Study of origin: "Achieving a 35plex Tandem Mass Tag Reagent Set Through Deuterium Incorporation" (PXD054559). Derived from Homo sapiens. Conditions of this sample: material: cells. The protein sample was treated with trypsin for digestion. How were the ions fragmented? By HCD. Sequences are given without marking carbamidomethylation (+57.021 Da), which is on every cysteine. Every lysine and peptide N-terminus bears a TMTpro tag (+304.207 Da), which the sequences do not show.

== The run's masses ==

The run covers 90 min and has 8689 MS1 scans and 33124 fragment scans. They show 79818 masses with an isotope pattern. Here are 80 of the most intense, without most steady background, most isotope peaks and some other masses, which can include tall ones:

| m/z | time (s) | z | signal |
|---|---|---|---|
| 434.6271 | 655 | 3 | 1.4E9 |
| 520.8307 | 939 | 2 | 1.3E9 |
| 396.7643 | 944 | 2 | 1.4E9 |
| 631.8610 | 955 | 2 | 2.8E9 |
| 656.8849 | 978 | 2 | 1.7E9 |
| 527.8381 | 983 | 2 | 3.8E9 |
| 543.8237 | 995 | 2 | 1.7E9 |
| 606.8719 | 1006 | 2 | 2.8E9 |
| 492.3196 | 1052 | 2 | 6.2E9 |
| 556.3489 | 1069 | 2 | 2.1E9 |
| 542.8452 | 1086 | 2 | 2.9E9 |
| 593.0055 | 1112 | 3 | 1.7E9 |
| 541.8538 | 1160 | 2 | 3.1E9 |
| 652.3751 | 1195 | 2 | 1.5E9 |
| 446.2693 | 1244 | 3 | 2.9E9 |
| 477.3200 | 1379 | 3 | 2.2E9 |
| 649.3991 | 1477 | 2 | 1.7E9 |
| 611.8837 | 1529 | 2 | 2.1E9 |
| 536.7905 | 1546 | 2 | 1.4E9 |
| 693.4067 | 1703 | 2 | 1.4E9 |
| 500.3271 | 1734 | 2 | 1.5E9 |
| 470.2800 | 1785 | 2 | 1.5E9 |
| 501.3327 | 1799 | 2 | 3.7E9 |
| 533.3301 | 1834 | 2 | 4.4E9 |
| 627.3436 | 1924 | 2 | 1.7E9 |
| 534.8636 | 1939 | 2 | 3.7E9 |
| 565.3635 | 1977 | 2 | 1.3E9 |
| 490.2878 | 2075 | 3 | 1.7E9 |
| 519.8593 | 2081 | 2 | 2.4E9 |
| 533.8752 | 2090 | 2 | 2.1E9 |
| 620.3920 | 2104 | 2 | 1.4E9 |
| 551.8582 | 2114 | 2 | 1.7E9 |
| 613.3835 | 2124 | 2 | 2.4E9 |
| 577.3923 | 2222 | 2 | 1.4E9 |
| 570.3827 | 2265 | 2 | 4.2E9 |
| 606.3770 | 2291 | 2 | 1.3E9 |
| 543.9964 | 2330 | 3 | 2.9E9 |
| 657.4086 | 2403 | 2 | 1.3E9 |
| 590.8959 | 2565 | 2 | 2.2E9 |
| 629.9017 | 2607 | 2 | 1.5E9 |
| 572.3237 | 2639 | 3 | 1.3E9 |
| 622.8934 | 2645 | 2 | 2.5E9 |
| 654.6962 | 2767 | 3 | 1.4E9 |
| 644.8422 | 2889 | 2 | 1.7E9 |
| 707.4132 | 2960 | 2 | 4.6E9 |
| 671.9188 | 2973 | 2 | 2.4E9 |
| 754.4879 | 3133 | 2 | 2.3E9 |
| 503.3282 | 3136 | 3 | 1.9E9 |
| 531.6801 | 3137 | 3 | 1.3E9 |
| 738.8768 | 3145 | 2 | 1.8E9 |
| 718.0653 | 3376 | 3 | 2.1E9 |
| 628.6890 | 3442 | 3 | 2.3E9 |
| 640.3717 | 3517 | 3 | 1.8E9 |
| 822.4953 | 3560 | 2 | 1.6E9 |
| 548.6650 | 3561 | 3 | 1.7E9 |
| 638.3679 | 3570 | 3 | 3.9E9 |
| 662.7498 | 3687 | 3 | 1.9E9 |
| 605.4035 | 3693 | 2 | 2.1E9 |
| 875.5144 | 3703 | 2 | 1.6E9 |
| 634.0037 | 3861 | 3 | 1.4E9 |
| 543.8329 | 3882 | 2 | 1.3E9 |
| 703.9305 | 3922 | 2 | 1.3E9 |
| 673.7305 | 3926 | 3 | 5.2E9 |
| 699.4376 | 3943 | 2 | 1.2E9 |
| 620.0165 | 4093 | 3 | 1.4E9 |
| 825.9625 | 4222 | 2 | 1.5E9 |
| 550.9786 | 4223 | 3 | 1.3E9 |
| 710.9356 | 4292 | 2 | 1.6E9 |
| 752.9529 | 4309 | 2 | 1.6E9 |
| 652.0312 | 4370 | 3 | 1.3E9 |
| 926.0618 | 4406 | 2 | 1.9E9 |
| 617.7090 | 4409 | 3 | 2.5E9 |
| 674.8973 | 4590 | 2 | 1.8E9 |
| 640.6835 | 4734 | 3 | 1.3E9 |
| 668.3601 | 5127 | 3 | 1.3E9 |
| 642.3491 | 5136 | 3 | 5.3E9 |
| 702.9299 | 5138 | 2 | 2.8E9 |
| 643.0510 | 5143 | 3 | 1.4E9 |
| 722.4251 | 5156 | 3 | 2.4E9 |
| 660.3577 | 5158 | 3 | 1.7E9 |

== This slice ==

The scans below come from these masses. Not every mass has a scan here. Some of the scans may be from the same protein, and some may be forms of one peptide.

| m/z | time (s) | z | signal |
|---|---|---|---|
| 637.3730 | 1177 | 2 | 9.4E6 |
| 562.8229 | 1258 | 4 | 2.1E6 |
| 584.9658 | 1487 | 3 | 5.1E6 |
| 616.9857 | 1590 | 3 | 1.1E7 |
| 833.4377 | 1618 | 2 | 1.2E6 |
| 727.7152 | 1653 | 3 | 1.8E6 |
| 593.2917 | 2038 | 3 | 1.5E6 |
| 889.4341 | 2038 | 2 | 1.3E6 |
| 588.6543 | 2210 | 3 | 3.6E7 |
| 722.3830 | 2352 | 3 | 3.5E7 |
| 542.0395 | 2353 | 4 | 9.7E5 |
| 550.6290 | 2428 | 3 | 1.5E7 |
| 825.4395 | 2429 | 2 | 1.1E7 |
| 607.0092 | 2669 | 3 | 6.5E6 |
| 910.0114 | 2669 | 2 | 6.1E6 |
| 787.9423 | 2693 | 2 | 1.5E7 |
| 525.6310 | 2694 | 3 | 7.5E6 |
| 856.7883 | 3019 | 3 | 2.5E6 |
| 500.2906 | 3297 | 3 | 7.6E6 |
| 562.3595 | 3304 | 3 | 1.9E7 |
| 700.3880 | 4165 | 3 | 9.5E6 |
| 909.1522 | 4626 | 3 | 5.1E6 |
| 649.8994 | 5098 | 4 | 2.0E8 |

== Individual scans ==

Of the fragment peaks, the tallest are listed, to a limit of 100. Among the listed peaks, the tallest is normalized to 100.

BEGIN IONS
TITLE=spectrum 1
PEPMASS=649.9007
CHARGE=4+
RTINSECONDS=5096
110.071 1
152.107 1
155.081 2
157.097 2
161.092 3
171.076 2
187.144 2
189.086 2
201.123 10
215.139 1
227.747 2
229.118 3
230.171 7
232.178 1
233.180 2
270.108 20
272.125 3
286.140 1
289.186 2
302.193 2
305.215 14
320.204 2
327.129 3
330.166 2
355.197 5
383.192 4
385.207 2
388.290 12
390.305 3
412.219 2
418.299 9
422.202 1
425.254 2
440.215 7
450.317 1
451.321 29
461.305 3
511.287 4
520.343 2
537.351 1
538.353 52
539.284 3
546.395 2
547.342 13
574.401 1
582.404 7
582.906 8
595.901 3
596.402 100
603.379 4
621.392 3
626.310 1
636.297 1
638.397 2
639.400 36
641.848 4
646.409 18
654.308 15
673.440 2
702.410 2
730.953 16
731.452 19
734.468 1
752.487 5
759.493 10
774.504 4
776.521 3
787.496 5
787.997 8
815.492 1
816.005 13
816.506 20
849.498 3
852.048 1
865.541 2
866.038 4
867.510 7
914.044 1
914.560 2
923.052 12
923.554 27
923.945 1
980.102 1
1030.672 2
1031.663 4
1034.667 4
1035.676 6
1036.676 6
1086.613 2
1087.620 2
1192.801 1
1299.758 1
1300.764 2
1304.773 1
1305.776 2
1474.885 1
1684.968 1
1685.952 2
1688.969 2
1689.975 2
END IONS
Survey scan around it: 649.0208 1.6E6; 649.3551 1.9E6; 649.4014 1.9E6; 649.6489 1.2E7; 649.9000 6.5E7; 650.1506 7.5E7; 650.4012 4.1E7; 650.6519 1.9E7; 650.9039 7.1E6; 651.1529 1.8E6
Peak identities:
* 451.321 = y1 +K
* 538.353 = y2 +S
* 639.400 = y3 +T
* 320.204 = y3++
* 752.487 = y4 +L
* 867.510 = y5 +D
* 418.299 = b1 +I
* 547.342 = b2 +E
* 646.409 = b3 +V
* 759.493 = b4 +I
* 596.402 = b5++ +K
* 673.440 = b7++ +PG
* 730.953 = b8++ +D
* 787.496 = b9++ +L
* 816.005 = b10++ +G
* 865.541 = b11++ +V
* 923.052 = b12++ +D
* 520.343 = y2-H2O
* 621.392 = y3-H2O
* 734.468 = y4-H2O
* 849.498 = y5-H2O
* 425.254 = y5-H2O++
* 914.044 = b12-H2O++
* 390.305 = a1
* 155.081 = internal PG
* 157.097 = internal GV
* 161.092 = internal TS-CO
* 171.076 = internal TS-H2O
* 187.144 = internal LT-CO
* 189.086 = internal TS
* 201.123 = internal EV-CO
* 215.139 = internal LT
* 229.118 = internal EV
* 270.108 = internal PGD
* 272.125 = internal GVD
* 286.140 = internal GDL
* 330.166 = internal DLT
* 383.192 = internal PGDL
* 385.207 = internal DLGV
* 440.215 = internal PGDLG
* 539.284 = internal PGDLGV
* 546.395 = internal IK
* 702.410 = internal KPGD
* 774.504 = internal EVIK
* 305.215 = tag ion
* 731.452 = b8++ 13C
* 787.997 = b9++ 13C
* 816.506 = b10++ 13C
* 866.038 = b11++ 13C
* 923.554 = b12++ 13C
Potential peptides:
  IEVIKPGDLGVDLTSK - firm

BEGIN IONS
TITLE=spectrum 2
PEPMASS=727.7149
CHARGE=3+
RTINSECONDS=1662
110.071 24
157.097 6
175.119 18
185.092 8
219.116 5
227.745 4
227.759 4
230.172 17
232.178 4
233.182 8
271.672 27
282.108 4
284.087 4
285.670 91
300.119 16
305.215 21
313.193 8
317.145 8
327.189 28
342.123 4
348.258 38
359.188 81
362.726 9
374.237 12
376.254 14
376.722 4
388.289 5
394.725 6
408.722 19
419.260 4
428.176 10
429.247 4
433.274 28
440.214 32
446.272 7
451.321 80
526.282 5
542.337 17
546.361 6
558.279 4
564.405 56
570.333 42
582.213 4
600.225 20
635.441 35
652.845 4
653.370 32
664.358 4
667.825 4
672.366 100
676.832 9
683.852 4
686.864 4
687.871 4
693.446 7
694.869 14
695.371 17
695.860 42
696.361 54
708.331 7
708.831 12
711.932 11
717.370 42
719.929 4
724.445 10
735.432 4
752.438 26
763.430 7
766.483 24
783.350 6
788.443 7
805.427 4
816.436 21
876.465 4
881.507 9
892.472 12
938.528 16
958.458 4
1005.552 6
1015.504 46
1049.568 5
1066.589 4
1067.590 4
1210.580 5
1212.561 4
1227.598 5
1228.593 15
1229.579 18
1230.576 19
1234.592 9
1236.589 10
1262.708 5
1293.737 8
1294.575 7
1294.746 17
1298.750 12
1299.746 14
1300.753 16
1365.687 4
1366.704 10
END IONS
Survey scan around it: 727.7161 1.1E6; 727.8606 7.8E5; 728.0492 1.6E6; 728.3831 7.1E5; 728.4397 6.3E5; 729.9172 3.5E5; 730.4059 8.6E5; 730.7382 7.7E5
Peak identities:
* 451.321 = y1 +K
* 564.405 = y2 +L
* 635.441 = y3 +A
* 766.483 = y4 +M
* 881.507 = y5 +D
* 938.528 = y6 +G
* 1066.589 = y7 +Q
* 376.254 = b1 +A
* 433.274 = b2 +G
* 570.333 = b3 +H
* 285.670 = b3++
* 717.370 = b4 +M[+15.9949]
* 359.188 = b4++
* 816.436 = b5 +V
* 408.722 = b5++
* 558.279 = b8++ +PSD
* 708.331 = b11++ +QGD
* 1049.568 = y7-NH3
* 653.370 = b4-CH4SO
* 752.438 = b5-CH4SO
* 348.258 = a1
* 542.337 = a3
* 788.443 = a5
* 157.097 = internal PS-CO
* 185.092 = internal PS
* 282.108 = internal PSD-H2O
* 300.119 = internal PSD
* 342.123 = internal GHM[+15.9949]
* 428.176 = internal PSDQ
* 600.225 = internal PSDQGD
* 110.071 = imm(H)
* 305.215 = tag ion
* 708.831 = b11++ 13C
* 1067.590 = y7 13C
Potential peptides:
  AGHM[+15.9949]VPSDQGDMALK - firm

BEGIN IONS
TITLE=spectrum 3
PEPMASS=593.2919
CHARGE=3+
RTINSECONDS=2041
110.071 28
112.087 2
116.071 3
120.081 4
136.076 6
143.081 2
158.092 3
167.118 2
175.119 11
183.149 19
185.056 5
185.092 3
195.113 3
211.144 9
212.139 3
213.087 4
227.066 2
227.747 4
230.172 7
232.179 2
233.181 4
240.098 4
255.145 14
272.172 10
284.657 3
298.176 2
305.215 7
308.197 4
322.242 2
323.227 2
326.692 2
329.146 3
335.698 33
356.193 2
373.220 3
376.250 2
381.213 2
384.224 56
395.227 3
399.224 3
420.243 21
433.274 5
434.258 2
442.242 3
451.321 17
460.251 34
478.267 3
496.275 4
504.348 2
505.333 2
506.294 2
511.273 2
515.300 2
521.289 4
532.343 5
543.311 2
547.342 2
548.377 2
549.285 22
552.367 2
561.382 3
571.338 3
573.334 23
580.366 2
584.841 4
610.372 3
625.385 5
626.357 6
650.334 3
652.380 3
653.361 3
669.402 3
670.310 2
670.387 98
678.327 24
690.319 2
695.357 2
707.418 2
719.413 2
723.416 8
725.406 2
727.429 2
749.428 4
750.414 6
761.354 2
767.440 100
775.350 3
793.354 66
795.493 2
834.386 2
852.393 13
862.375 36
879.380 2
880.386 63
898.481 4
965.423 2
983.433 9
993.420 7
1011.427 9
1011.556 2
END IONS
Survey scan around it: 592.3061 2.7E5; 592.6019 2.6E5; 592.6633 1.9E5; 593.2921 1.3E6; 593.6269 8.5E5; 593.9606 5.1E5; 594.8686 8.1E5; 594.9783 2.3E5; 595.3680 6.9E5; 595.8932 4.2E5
Peak identities:
* 175.119 = y1 +R
* 272.172 = y2 +P
* 373.220 = y3 +T
* 460.251 = y4 +S
* 573.334 = y5 +I
* 670.387 = y6 +P
* 335.698 = y6++
* 767.440 = y7 +P
* 384.224 = y7++
* 898.481 = y8 +M
* 420.243 = b1 +D
* 549.285 = b2 +E
* 678.327 = b3 +E
* 793.354 = b4 +D
* 880.386 = b5 +S
* 1011.427 = b6 +M
* 158.092 = y1-NH3
* 255.145 = y2-NH3
* 356.193 = y3-NH3
* 442.242 = y4-H2O
* 652.380 = y6-H2O
* 653.361 = y6-NH3
* 326.692 = y6-H2O++
* 749.428 = y7-H2O
* 750.414 = y7-NH3
* 775.350 = b4-H2O
* 862.375 = b5-H2O
* 993.420 = b6-H2O
* 521.289 = a2
* 650.334 = a3
* 852.393 = a5
* 983.433 = a6
* 167.118 = internal PP-CO
* 183.149 = internal PI-CO
* 195.113 = internal PP
* 211.144 = internal PI
* 298.176 = internal PIS
* 308.197 = internal PPI
* 395.227 = internal PPIS
* 399.224 = internal PIST
* 496.275 = internal PPIST
* 112.087 = imm(R-NH3)
* 305.215 = tag ion
Potential peptides:
  DEEDSMPPISTPR - firm

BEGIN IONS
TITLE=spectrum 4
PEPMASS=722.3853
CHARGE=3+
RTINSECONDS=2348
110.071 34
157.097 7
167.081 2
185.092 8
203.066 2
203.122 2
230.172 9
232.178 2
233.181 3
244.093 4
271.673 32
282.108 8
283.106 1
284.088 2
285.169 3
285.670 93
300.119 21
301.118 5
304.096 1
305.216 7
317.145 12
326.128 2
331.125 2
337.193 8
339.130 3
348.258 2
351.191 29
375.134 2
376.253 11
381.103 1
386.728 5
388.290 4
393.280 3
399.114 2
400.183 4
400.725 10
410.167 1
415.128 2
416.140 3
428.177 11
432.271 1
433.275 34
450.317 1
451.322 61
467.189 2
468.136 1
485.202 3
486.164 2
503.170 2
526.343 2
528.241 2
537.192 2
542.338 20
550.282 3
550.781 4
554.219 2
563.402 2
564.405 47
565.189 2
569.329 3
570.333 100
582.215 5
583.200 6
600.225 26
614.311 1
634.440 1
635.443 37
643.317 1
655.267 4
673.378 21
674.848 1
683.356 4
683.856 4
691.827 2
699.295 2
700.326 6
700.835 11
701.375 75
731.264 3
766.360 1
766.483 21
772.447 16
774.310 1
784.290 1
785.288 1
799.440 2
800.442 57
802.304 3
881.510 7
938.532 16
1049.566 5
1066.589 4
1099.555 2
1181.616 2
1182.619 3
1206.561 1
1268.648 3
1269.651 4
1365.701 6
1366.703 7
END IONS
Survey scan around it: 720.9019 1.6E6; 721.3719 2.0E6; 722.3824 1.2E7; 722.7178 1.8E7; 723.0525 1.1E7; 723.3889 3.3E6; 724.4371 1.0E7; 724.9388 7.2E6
Compared with scan 2, the neutral mass is about 15.99 Da lighter. Recurring here: scan 2's b3++, y1, y2, y3, y4, y5, y6 and y7. Shifted by that mass, divided by the ion's charge: scan 2's b4 to 701.375, b4++ to 351.191, b5 to 800.442, b5++ to 400.725, b8++ to 550.282.
Peak identities:
* 451.322 = y1 +K
* 564.405 = y2 +L
* 635.443 = y3 +A
* 766.483 = y4 +M
* 881.510 = y5 +D
* 938.532 = y6 +G
* 1066.589 = y7 +Q
* 1181.616 = y8 +D
* 1268.648 = y9 +S
* 1365.701 = y10 +P
* 683.356 = y10++
* 376.253 = b1 +A
* 433.275 = b2 +G
* 570.333 = b3 +H
* 285.670 = b3++
* 701.375 = b4 +M
* 351.191 = b4++
* 800.442 = b5 +V
* 400.725 = b5++
* 1099.555 = b8 +PSD
* 550.282 = b8++
* 614.311 = b9++ +Q
* 1049.566 = y7-NH3
* 674.848 = y10-NH3++
* 691.827 = b11-NH3++
* 348.258 = a1
* 542.338 = a3
* 673.378 = a4
* 772.447 = a5
* 157.097 = internal PS-CO
* 167.081 = internal PS-H2O
* 185.092 = internal PS
* 203.066 = internal SD
* 244.093 = internal DQ
* 282.108 = internal PSD-H2O
* 300.119 = internal PSD
* 304.096 = internal GDM
* 326.128 = internal GHM
* 331.125 = internal SDQ
* 375.134 = internal GDMA
* 416.140 = internal DQGD
* 428.177 = internal PSDQ
* 485.202 = internal PSDQG
* 600.225 = internal PSDQGD
* 110.071 = imm(H)
* 305.216 = tag ion
* 683.856 = y10++ 13C
* 1182.619 = y8 13C
* 1269.651 = y9 13C
* 1366.703 = y10 13C
Potential peptides:
  AGHMVPSDQGDMALK - firm

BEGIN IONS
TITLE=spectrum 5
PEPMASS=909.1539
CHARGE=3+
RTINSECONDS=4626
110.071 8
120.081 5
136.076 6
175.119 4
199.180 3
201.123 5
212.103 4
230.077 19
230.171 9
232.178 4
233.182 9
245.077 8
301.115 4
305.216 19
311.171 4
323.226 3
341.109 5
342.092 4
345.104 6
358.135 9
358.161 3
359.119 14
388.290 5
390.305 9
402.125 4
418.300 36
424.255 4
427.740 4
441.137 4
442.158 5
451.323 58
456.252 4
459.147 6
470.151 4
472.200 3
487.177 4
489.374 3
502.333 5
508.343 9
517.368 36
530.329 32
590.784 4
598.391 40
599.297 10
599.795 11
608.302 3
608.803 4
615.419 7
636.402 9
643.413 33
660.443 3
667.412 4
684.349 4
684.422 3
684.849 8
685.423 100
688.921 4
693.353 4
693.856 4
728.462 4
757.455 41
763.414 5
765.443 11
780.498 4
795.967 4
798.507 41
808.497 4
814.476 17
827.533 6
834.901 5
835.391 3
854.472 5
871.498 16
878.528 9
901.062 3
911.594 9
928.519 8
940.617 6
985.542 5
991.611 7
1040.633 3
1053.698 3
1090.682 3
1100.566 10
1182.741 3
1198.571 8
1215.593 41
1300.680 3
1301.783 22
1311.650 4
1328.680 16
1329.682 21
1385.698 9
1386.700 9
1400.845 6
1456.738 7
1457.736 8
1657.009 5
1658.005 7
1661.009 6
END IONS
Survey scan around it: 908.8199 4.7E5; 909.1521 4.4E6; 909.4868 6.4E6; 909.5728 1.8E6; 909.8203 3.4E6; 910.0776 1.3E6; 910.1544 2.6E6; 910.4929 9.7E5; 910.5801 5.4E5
Peak identities:
* 451.323 = y1 +K
* 598.391 = y2 +F
* 685.423 = y3 +S
* 798.507 = y4 +I
* 911.594 = y5 +L
* 1040.633 = y6 +E
* 530.329 = b2 +PQ
* 643.413 = b3 +L
* 757.455 = b4 +N
* 814.476 = b5 +G
* 871.498 = b6 +G
* 928.519 = b7 +G
* 985.542 = b8 +G
* 1100.566 = b9 +D
* 1215.593 = b10 +D
* 1328.680 = b11 +L
* 1385.698 = b12 +G
* 1456.738 = b13 +A
* 667.412 = y3-H2O
* 780.498 = y4-H2O
* 854.472 = b6-NH3
* 1198.571 = b10-NH3
* 1311.650 = b11-NH3
* 502.333 = a2
* 615.419 = a3
* 1300.680 = a11
* 201.123 = internal IS
* 230.077 = internal ND
* 245.077 = internal DE
* 301.115 = internal AND
* 341.109 = internal NDE-H2O
* 345.104 = internal GGDD
* 358.135 = internal GAND
* 358.161 = internal DEL
* 359.119 = internal NDE
* 120.081 = imm(F)
* 305.216 = tag ion
* 1329.682 = b11 13C
* 1386.700 = b12 13C
* 1457.736 = b13 13C
Potential peptides:
  PQLNGGGGDDLGANDELISFK - firm
Another precursor seems to contribute: IVPNVLLEQGK (2+, m/z 909.58): y2 508.343, b2 517.368, y3 636.402, b4 728.462, y4 765.443, b5 827.533, y5 878.528, b6 940.617, y6 991.611, b7 1053.698, y7 1090.682, b8 1182.741, y9 1301.783, y10 1400.845

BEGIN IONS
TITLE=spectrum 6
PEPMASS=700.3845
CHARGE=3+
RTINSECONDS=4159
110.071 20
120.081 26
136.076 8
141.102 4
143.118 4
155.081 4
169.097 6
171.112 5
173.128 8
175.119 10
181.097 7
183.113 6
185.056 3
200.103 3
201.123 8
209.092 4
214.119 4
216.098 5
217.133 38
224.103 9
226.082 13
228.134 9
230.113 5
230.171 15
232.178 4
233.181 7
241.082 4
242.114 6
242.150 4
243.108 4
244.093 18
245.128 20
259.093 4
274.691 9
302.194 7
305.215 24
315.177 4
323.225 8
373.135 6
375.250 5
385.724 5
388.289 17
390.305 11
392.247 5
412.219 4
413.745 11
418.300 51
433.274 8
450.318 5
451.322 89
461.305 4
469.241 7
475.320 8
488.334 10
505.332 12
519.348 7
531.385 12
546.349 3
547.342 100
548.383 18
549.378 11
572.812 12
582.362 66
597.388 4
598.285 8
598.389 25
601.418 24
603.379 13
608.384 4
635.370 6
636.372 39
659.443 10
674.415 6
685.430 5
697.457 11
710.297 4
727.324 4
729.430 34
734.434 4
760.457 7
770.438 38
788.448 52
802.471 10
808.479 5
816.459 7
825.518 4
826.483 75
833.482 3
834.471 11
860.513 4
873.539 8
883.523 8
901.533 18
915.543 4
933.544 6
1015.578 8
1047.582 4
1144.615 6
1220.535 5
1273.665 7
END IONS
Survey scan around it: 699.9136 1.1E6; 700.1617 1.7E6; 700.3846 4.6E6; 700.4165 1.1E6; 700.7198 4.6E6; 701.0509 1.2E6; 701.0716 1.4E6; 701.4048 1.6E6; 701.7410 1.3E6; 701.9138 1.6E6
Peak identities:
* 451.322 = y1 +K
* 582.362 = y2 +M
* 729.430 = y3 +F
* 826.483 = y4 +P
* 413.745 = y4++
* 418.300 = b1 +I
* 547.342 = b2 +E
* 788.448 = b5 +PGS
* 901.533 = b6 +L
* 1015.578 = b7 +N
* 1144.615 = b8 +E
* 1273.665 = b9 +E
* 770.438 = b5-H2O
* 883.523 = b6-H2O
* 390.305 = a1
* 519.348 = a2
* 760.457 = a5
* 873.539 = a6
* 155.081 = internal PG
* 173.128 = internal SL-CO
* 183.113 = internal SL-H2O
* 201.123 = internal SL
* 216.098 = internal NE-CO
* 217.133 = internal PF-CO
* 224.103 = internal PGS-H2O
* 226.082 = internal NE-H2O
* 228.134 = internal LN
* 241.082 = internal EE-H2O
* 242.114 = internal PGS
* 244.093 = internal NE
* 245.128 = internal PF
* 259.093 = internal EE
* 373.135 = internal NEE
* 469.241 = internal PGSLN
* 598.285 = internal PGSLNE
* 120.081 = imm(F)
* 305.215 = tag ion
Potential peptides:
  IEPGSLNEEPFMK - firm

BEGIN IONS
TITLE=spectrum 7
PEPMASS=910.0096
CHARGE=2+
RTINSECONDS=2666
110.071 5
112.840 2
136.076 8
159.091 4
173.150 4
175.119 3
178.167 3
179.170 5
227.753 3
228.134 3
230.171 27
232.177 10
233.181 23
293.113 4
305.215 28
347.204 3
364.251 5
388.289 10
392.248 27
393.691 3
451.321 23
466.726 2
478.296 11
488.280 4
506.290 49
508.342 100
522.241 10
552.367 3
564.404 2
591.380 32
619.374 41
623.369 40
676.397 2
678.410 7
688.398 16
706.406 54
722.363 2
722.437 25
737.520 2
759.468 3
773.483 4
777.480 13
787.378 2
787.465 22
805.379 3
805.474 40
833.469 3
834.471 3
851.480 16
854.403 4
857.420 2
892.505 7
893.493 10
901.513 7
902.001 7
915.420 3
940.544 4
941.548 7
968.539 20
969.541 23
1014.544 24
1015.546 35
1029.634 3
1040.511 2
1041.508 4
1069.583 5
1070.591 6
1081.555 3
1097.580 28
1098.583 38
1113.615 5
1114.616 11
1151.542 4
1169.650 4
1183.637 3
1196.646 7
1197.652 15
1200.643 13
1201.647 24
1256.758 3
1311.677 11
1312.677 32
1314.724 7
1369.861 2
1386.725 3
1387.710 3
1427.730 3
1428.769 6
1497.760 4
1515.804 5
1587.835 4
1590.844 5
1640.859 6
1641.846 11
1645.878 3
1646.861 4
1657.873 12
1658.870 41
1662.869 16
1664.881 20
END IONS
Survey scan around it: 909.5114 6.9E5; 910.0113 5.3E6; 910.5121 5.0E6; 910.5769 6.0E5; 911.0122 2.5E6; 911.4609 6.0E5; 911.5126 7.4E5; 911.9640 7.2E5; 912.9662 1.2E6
Peak identities:
* 451.321 = y1 +K
* 508.342 = y2 +G
* 623.369 = y3 +D
* 722.437 = y4 +V
* 851.480 = y5 +E
* 1014.544 = y6 +Y
* 1113.615 = y7 +V
* 1200.643 = y8 +S
* 392.248 = b1 +S
* 506.290 = b2 +N
* 619.374 = b3 +I
* 706.406 = b4 +S
* 805.474 = b5 +V
* 968.539 = b6 +Y
* 1097.580 = b7 +E
* 1196.646 = b8 +V
* 1311.677 = b9 +D
* 833.469 = y5-H2O
* 488.280 = b2-H2O
* 688.398 = b4-H2O
* 787.465 = b5-H2O
* 364.251 = a1
* 478.296 = a2
* 591.380 = a3
* 678.410 = a4
* 777.480 = a5
* 940.544 = a6
* 1069.583 = a7
* 228.134 = internal NI
* 293.113 = internal YE
* 136.076 = imm(Y)
* 305.215 = tag ion
* 969.541 = b6 13C
* 1070.591 = a7 13C
Potential peptides:
  SNISVYEVDGK - firm

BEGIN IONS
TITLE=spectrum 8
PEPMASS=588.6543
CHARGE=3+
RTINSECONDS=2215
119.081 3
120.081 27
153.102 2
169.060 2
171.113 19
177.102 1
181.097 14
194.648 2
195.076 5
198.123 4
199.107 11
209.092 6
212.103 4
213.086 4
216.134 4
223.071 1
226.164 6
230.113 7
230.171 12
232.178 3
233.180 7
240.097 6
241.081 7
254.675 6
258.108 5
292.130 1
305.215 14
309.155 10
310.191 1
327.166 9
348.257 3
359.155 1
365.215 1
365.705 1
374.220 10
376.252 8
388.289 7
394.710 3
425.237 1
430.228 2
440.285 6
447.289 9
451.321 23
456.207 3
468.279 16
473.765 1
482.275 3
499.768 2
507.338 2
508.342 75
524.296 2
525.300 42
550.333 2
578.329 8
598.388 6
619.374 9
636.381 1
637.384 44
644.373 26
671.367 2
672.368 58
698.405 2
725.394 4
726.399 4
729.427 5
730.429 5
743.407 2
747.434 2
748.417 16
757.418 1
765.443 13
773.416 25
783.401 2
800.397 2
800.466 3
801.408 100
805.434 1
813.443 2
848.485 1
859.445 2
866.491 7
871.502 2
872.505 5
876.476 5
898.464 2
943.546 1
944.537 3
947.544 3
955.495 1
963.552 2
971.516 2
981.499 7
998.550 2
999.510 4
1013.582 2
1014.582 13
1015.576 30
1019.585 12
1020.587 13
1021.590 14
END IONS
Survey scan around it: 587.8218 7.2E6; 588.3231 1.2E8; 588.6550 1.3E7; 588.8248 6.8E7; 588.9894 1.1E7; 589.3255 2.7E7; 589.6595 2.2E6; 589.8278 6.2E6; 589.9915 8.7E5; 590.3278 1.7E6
Peak identities:
* 451.321 = y1 +K
* 226.164 = y1++
* 508.342 = y2 +G
* 254.675 = y2++
* 637.384 = y3 +E
* 765.443 = y4 +Q
* 866.491 = y5 +T
* 963.552 = y6 +P
* 482.275 = y6++
* 468.279 = b1 +Y
* 525.300 = b2 +G
* 672.368 = b3 +F
* 801.408 = b4 +E
* 898.464 = b5 +P
* 999.510 = b6 +T
* 619.374 = y3-H2O
* 310.191 = y3-H2O++
* 747.434 = y4-H2O
* 748.417 = y4-NH3
* 374.220 = y4-H2O++
* 848.485 = y5-H2O
* 425.237 = y5-NH3++
* 473.765 = y6-NH3++
* 783.401 = b4-H2O
* 981.499 = b6-H2O
* 440.285 = a1
* 644.373 = a3
* 773.416 = a4
* 971.516 = a6
* 171.113 = internal PT-CO
* 181.097 = internal PT-H2O
* 199.107 = internal PT
* 212.103 = internal TQ-H2O
* 230.113 = internal TQ
* 240.097 = internal QE-H2O
* 258.108 = internal QE
* 309.155 = internal PTQ-H2O
* 327.166 = internal PTQ
* 359.155 = internal TQE
* 456.207 = internal EPTQ
* 120.081 = imm(F)
* 305.215 = tag ion
Potential peptides:
  YGFEPTQEGK - firm

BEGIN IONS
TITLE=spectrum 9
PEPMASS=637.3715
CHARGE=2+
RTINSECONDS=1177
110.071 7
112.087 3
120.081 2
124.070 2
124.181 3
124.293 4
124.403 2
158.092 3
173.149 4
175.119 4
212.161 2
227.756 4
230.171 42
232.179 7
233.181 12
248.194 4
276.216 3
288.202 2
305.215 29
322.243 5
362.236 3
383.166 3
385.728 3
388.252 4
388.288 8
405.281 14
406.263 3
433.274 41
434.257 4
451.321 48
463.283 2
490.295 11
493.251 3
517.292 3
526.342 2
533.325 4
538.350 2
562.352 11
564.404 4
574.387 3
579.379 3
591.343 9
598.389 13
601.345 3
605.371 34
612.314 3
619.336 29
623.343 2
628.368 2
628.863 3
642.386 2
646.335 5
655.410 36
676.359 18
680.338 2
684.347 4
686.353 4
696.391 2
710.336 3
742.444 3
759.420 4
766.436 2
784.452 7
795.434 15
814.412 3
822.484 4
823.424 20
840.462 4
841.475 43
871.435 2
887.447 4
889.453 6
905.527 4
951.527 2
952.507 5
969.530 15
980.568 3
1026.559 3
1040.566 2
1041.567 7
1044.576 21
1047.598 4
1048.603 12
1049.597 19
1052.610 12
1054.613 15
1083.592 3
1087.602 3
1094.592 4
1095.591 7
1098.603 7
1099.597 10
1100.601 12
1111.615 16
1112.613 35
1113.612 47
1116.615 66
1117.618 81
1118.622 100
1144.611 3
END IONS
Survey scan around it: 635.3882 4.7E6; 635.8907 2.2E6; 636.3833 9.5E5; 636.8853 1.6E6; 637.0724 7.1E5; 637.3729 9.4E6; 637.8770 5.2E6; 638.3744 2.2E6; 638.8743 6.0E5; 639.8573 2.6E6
Peak identities: none
Potential peptides: not identified

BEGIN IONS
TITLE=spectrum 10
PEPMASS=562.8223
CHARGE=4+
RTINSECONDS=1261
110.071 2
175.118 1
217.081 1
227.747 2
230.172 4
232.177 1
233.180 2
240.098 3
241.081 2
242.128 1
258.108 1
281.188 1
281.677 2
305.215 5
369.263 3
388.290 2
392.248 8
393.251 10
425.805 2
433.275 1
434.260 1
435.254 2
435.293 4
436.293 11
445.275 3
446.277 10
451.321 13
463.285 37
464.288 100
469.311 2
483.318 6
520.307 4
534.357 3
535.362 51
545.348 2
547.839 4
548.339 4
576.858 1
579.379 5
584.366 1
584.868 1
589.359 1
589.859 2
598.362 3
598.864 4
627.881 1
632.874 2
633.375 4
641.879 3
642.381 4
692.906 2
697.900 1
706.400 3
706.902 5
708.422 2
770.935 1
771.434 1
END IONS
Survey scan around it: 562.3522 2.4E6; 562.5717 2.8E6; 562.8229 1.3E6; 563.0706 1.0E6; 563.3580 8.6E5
Peak identities:
* 451.321 = y1 +K
* 579.379 = y2 +Q
* 708.422 = y3 +E
* 369.263 = b1++ +K
* 425.805 = b2++ +I
* 483.318 = b3++ +D
* 547.839 = b4++ +E
* 598.362 = b5++ +T
* 641.879 = b6++ +S
* 706.400 = b7++ +E
* 281.677 = y2-NH3++
* 589.359 = b5-H2O++
* 632.874 = b6-H2O++
* 305.215 = tag ion
* 548.339 = b4++ 13C
* 589.859 = b5-H2O++ 13C
* 598.864 = b5++ 13C
* 633.375 = b6-H2O++ 13C
* 642.381 = b6++ 13C
* 706.902 = b7++ 13C
Potential peptides:
  KIDETSEQEQK isolated at M+1 - firm

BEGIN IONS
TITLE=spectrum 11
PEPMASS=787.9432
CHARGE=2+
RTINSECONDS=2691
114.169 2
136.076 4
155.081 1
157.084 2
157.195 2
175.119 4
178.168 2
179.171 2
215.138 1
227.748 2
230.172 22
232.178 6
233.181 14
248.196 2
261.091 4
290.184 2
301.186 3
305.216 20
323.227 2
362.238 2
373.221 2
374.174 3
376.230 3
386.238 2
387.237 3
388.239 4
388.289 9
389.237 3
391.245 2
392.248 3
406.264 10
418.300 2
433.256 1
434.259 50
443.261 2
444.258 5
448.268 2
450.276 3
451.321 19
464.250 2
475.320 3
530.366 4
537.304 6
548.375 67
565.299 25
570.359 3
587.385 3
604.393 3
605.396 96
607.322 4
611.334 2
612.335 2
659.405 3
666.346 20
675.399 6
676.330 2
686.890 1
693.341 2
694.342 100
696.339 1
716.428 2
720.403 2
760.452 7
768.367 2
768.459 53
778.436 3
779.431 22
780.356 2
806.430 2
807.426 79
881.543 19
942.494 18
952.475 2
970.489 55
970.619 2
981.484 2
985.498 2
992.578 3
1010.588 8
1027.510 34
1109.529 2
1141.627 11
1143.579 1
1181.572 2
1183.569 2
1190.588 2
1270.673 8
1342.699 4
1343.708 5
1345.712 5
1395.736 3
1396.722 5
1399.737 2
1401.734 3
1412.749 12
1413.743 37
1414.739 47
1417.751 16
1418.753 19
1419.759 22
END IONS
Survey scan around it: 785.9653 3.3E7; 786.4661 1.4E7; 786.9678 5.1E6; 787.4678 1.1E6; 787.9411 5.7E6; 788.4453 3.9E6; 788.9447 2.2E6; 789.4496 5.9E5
Peak identities:
* 451.321 = y1 +K
* 548.375 = y2 +P
* 605.396 = y3 +G
* 768.459 = y4 +Y
* 881.543 = y5 +L
* 1010.588 = y6 +E
* 1141.627 = y7 +M
* 434.259 = b1 +E
* 565.299 = b2 +M
* 694.342 = b3 +E
* 807.426 = b4 +L
* 970.489 = b5 +Y
* 1027.510 = b6 +G
* 530.366 = y2-H2O
* 587.385 = y3-H2O
* 992.578 = y6-H2O
* 676.330 = b3-H2O
* 952.475 = b5-H2O
* 406.264 = a1
* 537.304 = a2
* 666.346 = a3
* 942.494 = a5
* 779.431 = p-NH3++
* 155.081 = internal GP
* 261.091 = internal ME
* 374.174 = internal MEL
* 136.076 = imm(Y)
* 305.216 = tag ion
Potential peptides:
  EMELYGPK - firm

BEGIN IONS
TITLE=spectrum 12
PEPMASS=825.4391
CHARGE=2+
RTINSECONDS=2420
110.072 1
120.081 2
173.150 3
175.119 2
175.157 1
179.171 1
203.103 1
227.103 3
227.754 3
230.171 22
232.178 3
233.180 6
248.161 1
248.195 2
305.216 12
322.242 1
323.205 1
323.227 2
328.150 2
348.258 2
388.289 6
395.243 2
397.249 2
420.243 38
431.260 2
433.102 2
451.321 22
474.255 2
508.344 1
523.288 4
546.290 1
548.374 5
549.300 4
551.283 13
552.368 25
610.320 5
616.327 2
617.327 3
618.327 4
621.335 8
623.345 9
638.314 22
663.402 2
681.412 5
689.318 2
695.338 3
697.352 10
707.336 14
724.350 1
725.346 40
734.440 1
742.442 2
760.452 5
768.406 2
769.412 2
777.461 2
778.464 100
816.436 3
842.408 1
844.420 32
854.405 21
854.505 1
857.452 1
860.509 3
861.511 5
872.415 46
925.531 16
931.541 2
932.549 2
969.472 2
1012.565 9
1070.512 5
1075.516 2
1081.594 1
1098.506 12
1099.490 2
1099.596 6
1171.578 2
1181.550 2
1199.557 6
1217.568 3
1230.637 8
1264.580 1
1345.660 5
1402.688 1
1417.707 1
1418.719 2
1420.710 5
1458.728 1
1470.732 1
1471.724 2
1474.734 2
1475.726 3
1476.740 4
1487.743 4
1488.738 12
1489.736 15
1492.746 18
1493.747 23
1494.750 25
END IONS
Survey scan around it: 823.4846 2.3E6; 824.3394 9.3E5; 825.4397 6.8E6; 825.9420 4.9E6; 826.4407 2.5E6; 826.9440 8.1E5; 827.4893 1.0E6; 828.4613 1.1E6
Peak identities:
* 451.321 = y1 +K
* 552.368 = y2 +T
* 681.412 = y3 +E
* 778.464 = y4 +P
* 925.531 = y5 +F
* 1012.565 = y6 +S
* 1099.596 = y7 +S
* 1230.637 = y8 +M
* 420.243 = b1 +D
* 551.283 = b2 +M
* 638.314 = b3 +S
* 725.346 = b4 +S
* 872.415 = b5 +F
* 969.472 = b6 +P
* 1098.506 = b7 +E
* 1199.557 = b8 +T
* 663.402 = y3-H2O
* 760.452 = y4-H2O
* 1081.594 = y7-H2O
* 707.336 = b4-H2O
* 854.405 = b5-H2O
* 1181.550 = b8-H2O
* 523.288 = a2
* 610.320 = a3
* 697.352 = a4
* 844.420 = a5
* 1070.512 = a7
* 816.436 = p-H2O++
* 227.103 = internal PE
* 328.150 = internal PET
* 120.081 = imm(F)
* 305.216 = tag ion
Potential peptides:
  DMSSFPETK - firm

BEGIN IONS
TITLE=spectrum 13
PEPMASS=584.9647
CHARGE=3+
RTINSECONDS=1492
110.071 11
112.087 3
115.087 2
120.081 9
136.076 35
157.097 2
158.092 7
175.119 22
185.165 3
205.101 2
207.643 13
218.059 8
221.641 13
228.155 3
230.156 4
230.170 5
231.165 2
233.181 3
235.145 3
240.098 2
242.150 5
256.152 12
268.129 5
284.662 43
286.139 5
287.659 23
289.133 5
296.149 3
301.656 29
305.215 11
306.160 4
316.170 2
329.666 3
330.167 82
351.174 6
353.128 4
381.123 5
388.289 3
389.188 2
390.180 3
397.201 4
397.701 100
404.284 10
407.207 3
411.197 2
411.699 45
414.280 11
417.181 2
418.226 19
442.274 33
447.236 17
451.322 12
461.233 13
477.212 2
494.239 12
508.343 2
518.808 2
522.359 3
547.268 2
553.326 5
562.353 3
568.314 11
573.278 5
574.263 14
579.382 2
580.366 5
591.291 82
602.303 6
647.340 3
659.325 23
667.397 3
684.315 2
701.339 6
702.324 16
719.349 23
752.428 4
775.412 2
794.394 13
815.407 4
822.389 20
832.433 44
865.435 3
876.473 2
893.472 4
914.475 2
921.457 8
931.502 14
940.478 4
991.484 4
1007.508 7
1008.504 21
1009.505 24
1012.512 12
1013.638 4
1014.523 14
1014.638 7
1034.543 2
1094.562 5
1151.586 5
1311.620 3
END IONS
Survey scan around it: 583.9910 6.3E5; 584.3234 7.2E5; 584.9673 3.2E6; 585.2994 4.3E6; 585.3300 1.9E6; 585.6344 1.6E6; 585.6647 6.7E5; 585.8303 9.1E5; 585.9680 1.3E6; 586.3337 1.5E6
Peak identities:
* 175.119 = y1 +R
* 306.160 = y2 +M
* 407.207 = y3 +T
* 494.239 = y4 +S
* 591.291 = y5 +P
* 296.149 = y5++
* 719.349 = y6 +Q
* 832.433 = y7 +L
* 931.502 = y8 +V
* 1094.562 = y9 +Y
* 1151.586 = y10 +G
* 1311.620 = y11 +C
* 442.274 = b1 +H
* 221.641 = b1++
* 602.303 = b2 +C
* 301.656 = b2++
* 659.325 = b3 +G
* 330.167 = b3++
* 822.389 = b4 +Y
* 411.699 = b4++
* 921.457 = b5 +V
* 461.233 = b5++
* 1034.543 = b6 +L
* 158.092 = y1-NH3
* 289.133 = y2-NH3
* 390.180 = y3-NH3
* 477.212 = y4-NH3
* 573.278 = y5-H2O
* 574.263 = y5-NH3
* 701.339 = y6-H2O
* 702.324 = y6-NH3
* 351.174 = y6-H2O++
* 815.407 = y7-NH3
* 914.475 = y8-NH3
* 414.280 = a1
* 794.394 = a4
* 218.059 = internal CG
* 242.150 = internal LQ
* 268.129 = internal PST-H2O
* 286.139 = internal PST
* 381.123 = internal CGY
* 417.181 = internal PSTM
* 110.071 = imm(H)
* 112.087 = imm(R-NH3)
* 136.076 = imm(Y)
* 305.215 = tag ion
Potential peptides:
  HCGYVLQPSTMR - firm

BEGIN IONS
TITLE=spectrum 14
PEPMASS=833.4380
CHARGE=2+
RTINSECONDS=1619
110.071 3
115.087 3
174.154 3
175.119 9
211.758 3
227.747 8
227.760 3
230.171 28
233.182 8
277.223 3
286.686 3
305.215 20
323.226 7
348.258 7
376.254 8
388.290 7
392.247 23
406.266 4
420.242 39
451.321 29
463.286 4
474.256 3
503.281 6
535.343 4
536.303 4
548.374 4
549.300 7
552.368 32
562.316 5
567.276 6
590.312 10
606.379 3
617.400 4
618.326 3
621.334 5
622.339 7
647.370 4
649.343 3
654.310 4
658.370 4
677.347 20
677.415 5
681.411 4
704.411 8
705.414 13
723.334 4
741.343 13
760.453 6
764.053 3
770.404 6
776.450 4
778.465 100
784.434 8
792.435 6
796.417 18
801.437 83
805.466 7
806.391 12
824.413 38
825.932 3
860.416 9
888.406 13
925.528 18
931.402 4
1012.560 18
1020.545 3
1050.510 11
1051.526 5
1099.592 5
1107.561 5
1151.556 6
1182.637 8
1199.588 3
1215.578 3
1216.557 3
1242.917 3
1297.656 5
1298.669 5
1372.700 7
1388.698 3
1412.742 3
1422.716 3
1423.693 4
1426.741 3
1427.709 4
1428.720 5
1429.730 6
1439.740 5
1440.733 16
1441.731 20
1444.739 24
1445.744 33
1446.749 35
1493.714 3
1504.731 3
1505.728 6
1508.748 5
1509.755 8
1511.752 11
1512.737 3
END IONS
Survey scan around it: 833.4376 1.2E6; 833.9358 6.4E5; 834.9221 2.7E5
Against scan 12, the neutral mass is about 16.00 Da heavier. The peaks in common include scan 12's b1, y1, y2, y3, y4, y5, y6 and y7. Moved by the same mass: that scan's b2 to 567.276, b3 to 654.310, b4 to 741.343, b5 to 888.406.
Peak identities:
* 451.321 = y1 +K
* 552.368 = y2 +T
* 681.411 = y3 +E
* 778.465 = y4 +P
* 925.528 = y5 +F
* 1012.560 = y6 +S
* 1099.592 = y7 +S
* 420.242 = b1 +D
* 567.276 = b2 +M[+15.9949]
* 654.310 = b3 +S
* 741.343 = b4 +S
* 888.406 = b5 +F
* 535.343 = y2-NH3
* 760.453 = y4-H2O
* 1182.637 = y8-CH4SO
* 503.281 = b2-CH4SO
* 590.312 = b3-CH4SO
* 677.347 = b4-CH4SO
* 723.334 = b4-H2O
* 824.413 = b5-CH4SO
* 1050.510 = b7-CH4SO
* 1151.556 = b8-CH4SO
* 392.247 = a1
* 860.416 = a5
* 801.437 = p-CH4SO++
* 305.215 = tag ion
Potential peptides:
  DM[+15.9949]SSFPETK - firm

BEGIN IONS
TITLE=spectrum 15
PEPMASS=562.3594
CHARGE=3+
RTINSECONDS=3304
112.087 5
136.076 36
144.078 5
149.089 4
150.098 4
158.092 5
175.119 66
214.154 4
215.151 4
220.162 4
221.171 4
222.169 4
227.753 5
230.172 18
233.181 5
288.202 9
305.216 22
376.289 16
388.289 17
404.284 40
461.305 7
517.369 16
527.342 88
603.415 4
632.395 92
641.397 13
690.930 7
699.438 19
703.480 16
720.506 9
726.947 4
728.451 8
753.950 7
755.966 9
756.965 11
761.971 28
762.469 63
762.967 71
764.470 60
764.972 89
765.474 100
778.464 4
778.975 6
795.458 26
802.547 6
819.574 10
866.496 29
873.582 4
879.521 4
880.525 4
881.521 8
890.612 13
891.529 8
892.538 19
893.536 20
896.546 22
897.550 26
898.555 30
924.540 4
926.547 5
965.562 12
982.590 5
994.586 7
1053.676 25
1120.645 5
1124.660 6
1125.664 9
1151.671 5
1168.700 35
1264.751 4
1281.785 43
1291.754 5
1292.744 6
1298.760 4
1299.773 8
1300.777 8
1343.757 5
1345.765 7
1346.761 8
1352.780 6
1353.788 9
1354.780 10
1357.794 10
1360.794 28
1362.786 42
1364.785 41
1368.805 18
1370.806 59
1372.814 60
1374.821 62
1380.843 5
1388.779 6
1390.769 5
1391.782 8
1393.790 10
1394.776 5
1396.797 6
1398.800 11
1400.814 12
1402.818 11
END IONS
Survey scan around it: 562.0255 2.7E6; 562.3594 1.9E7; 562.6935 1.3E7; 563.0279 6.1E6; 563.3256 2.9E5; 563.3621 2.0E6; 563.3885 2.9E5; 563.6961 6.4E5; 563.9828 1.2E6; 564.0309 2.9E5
Peak identities:
* 175.119 = y1 +R
* 288.202 = y2 +I
* 720.506 = y3 +K
* 819.574 = y4 +V
* 890.612 = y5 +A
* 1053.676 = y6 +Y
* 527.342 = y6++
* 1168.700 = y7 +D
* 1281.785 = y8 +I
* 641.397 = y8++
* 404.284 = b1 +V
* 517.369 = b2 +I
* 632.395 = b3 +D
* 795.458 = b4 +Y
* 866.496 = b5 +A
* 965.562 = b6 +V
* 699.438 = b7++ +K
* 158.092 = y1-NH3
* 703.480 = y3-NH3
* 802.547 = y4-NH3
* 873.582 = y5-NH3
* 1151.671 = y7-NH3
* 1264.751 = y8-NH3
* 1380.843 = b7-NH3
* 690.930 = b7-NH3++
* 376.289 = a1
* 603.415 = internal AVK
* 112.087 = imm(R-NH3)
* 136.076 = imm(Y)
* 305.216 = tag ion
Potential peptides:
  VIDYAVKIR - firm

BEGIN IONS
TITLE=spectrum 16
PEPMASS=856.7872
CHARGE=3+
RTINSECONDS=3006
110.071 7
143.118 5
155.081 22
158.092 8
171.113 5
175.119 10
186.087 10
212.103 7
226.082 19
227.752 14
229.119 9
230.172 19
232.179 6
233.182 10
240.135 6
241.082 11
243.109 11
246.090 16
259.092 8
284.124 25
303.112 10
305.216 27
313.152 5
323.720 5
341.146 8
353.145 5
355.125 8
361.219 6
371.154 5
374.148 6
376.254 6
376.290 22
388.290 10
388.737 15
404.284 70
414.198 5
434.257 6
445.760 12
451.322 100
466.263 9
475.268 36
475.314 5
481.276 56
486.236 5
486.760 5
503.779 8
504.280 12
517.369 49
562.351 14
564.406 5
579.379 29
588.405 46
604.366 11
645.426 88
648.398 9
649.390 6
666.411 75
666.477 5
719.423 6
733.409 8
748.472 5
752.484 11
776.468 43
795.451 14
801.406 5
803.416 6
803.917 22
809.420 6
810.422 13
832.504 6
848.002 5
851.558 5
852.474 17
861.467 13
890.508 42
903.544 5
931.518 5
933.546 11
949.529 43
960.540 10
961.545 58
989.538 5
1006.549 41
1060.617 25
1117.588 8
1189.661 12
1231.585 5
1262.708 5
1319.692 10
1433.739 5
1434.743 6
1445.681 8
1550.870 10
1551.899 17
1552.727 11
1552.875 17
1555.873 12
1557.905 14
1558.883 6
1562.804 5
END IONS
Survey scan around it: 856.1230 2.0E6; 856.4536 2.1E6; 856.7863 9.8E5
Peak identities:
* 451.322 = y1 +K
* 579.379 = y2 +Q
* 666.411 = y3 +S
* 795.451 = y4 +E
* 852.474 = y5 +G
* 949.529 = y6 +P
* 475.268 = y6++
* 1006.549 = y7 +G
* 503.779 = y7++
* 404.284 = b1 +V
* 517.369 = b2 +I
* 588.405 = b3 +A
* 645.426 = b4 +G
* 776.468 = b5 +M
* 890.508 = b6 +N
* 961.545 = b7 +A
* 1060.617 = b8 +V
* 1189.661 = b9 +E
* 562.351 = y2-NH3
* 648.398 = y3-H2O
* 649.390 = y3-NH3
* 931.518 = y6-H2O
* 466.263 = y6-H2O++
* 1117.588 = y8-NH3
* 376.290 = a1
* 748.472 = a5
* 143.118 = internal AV-CO
* 155.081 = internal GP
* 158.092 = internal NA-CO
* 171.113 = internal AV
* 186.087 = internal NA
* 212.103 = internal GPG
* 229.119 = internal VE
* 241.082 = internal EE-H2O
* 243.109 = internal NQ
* 246.090 = internal MN
* 259.092 = internal EE
* 284.124 = internal PGE
* 303.112 = internal GMN
* 341.146 = internal GPGE
* 371.154 = internal PGES
* 374.148 = internal AGMN
* 414.198 = internal NAVE
* 305.216 = tag ion
* 504.280 = y7++ 13C
Potential peptides:
  VIAGMNAVEENQGPGESQK isolated at M+2 - good
  VIAGMNAVEEN[+0.9840]QGPGESQK isolated at M+1 - speculative
Deamidation and a 13C precursor both add about 1 Da.

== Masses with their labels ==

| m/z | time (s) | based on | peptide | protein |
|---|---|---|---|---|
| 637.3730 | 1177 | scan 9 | unlabelled | - |
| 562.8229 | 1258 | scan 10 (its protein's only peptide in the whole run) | KIDETSEQEQK isolated at M+1 | THAP12 (rests on one peptide) |
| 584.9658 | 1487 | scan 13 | HCGYVLQPSTMR | PLCG1 |
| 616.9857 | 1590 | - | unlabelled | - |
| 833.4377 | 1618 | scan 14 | DM[+15.9949]SSFPETK | PLCG1 |
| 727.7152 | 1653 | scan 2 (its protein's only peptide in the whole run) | AGHM[+15.9949]VPSDQGDMALK | SCPEP1 (rests on one peptide) |
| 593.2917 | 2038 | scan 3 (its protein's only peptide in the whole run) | DEEDSMPPISTPR | TRAF7 (rests on one peptide) |
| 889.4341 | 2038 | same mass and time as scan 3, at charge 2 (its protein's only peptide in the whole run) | DEEDSMPPISTPR | TRAF7 (rests on one peptide) |
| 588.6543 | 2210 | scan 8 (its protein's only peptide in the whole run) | YGFEPTQEGK | MRPL41 (rests on one peptide) |
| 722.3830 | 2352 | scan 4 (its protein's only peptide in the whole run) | AGHMVPSDQGDMALK | SCPEP1 (rests on one peptide) |
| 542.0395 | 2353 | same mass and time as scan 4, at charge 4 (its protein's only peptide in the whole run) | AGHMVPSDQGDMALK | SCPEP1 (rests on one peptide) |
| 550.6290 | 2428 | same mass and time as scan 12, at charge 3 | DMSSFPETK | PLCG1 |
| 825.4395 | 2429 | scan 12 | DMSSFPETK | PLCG1 |
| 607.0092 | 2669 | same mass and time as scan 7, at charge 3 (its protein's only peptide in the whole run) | SNISVYEVDGK | KAT8 (rests on one peptide) |
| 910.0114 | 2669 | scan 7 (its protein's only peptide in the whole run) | SNISVYEVDGK | KAT8 (rests on one peptide) |
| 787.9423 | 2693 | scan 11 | EMELYGPK | CBX8 |
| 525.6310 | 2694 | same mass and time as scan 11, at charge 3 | EMELYGPK | CBX8 |
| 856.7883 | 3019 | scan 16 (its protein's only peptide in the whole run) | VIAGMNAVEENQGPGESQK isolated at M+2 | DNMT3A (rests on one peptide) |
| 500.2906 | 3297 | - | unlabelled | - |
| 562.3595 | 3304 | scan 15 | VIDYAVKIR | ETFB |
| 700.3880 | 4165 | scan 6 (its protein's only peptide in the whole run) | IEPGSLNEEPFMK | RPS6KC1 (rests on one peptide) |
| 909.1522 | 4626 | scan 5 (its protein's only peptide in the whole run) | PQLNGGGGDDLGANDELISFK | TCF7L2 (rests on one peptide) |
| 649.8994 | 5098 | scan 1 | IEVIKPGDLGVDLTSK | ETFB |

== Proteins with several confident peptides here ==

- Scans 1 and 15: 2 peptides of Electron transfer flavoprotein subunit beta (ETFB, P38117). These scans cover residues 13-21 and 206-221 of its 255 residues.
- Scans 12, 13 and 14: 2 peptides of 1-phosphatidylinositol 4,5-bisphosphate phosphodiesterase gamma-1 (PLCG1, P19174). These scans cover residues 979-987 and 1059-1070 of its 1290 residues.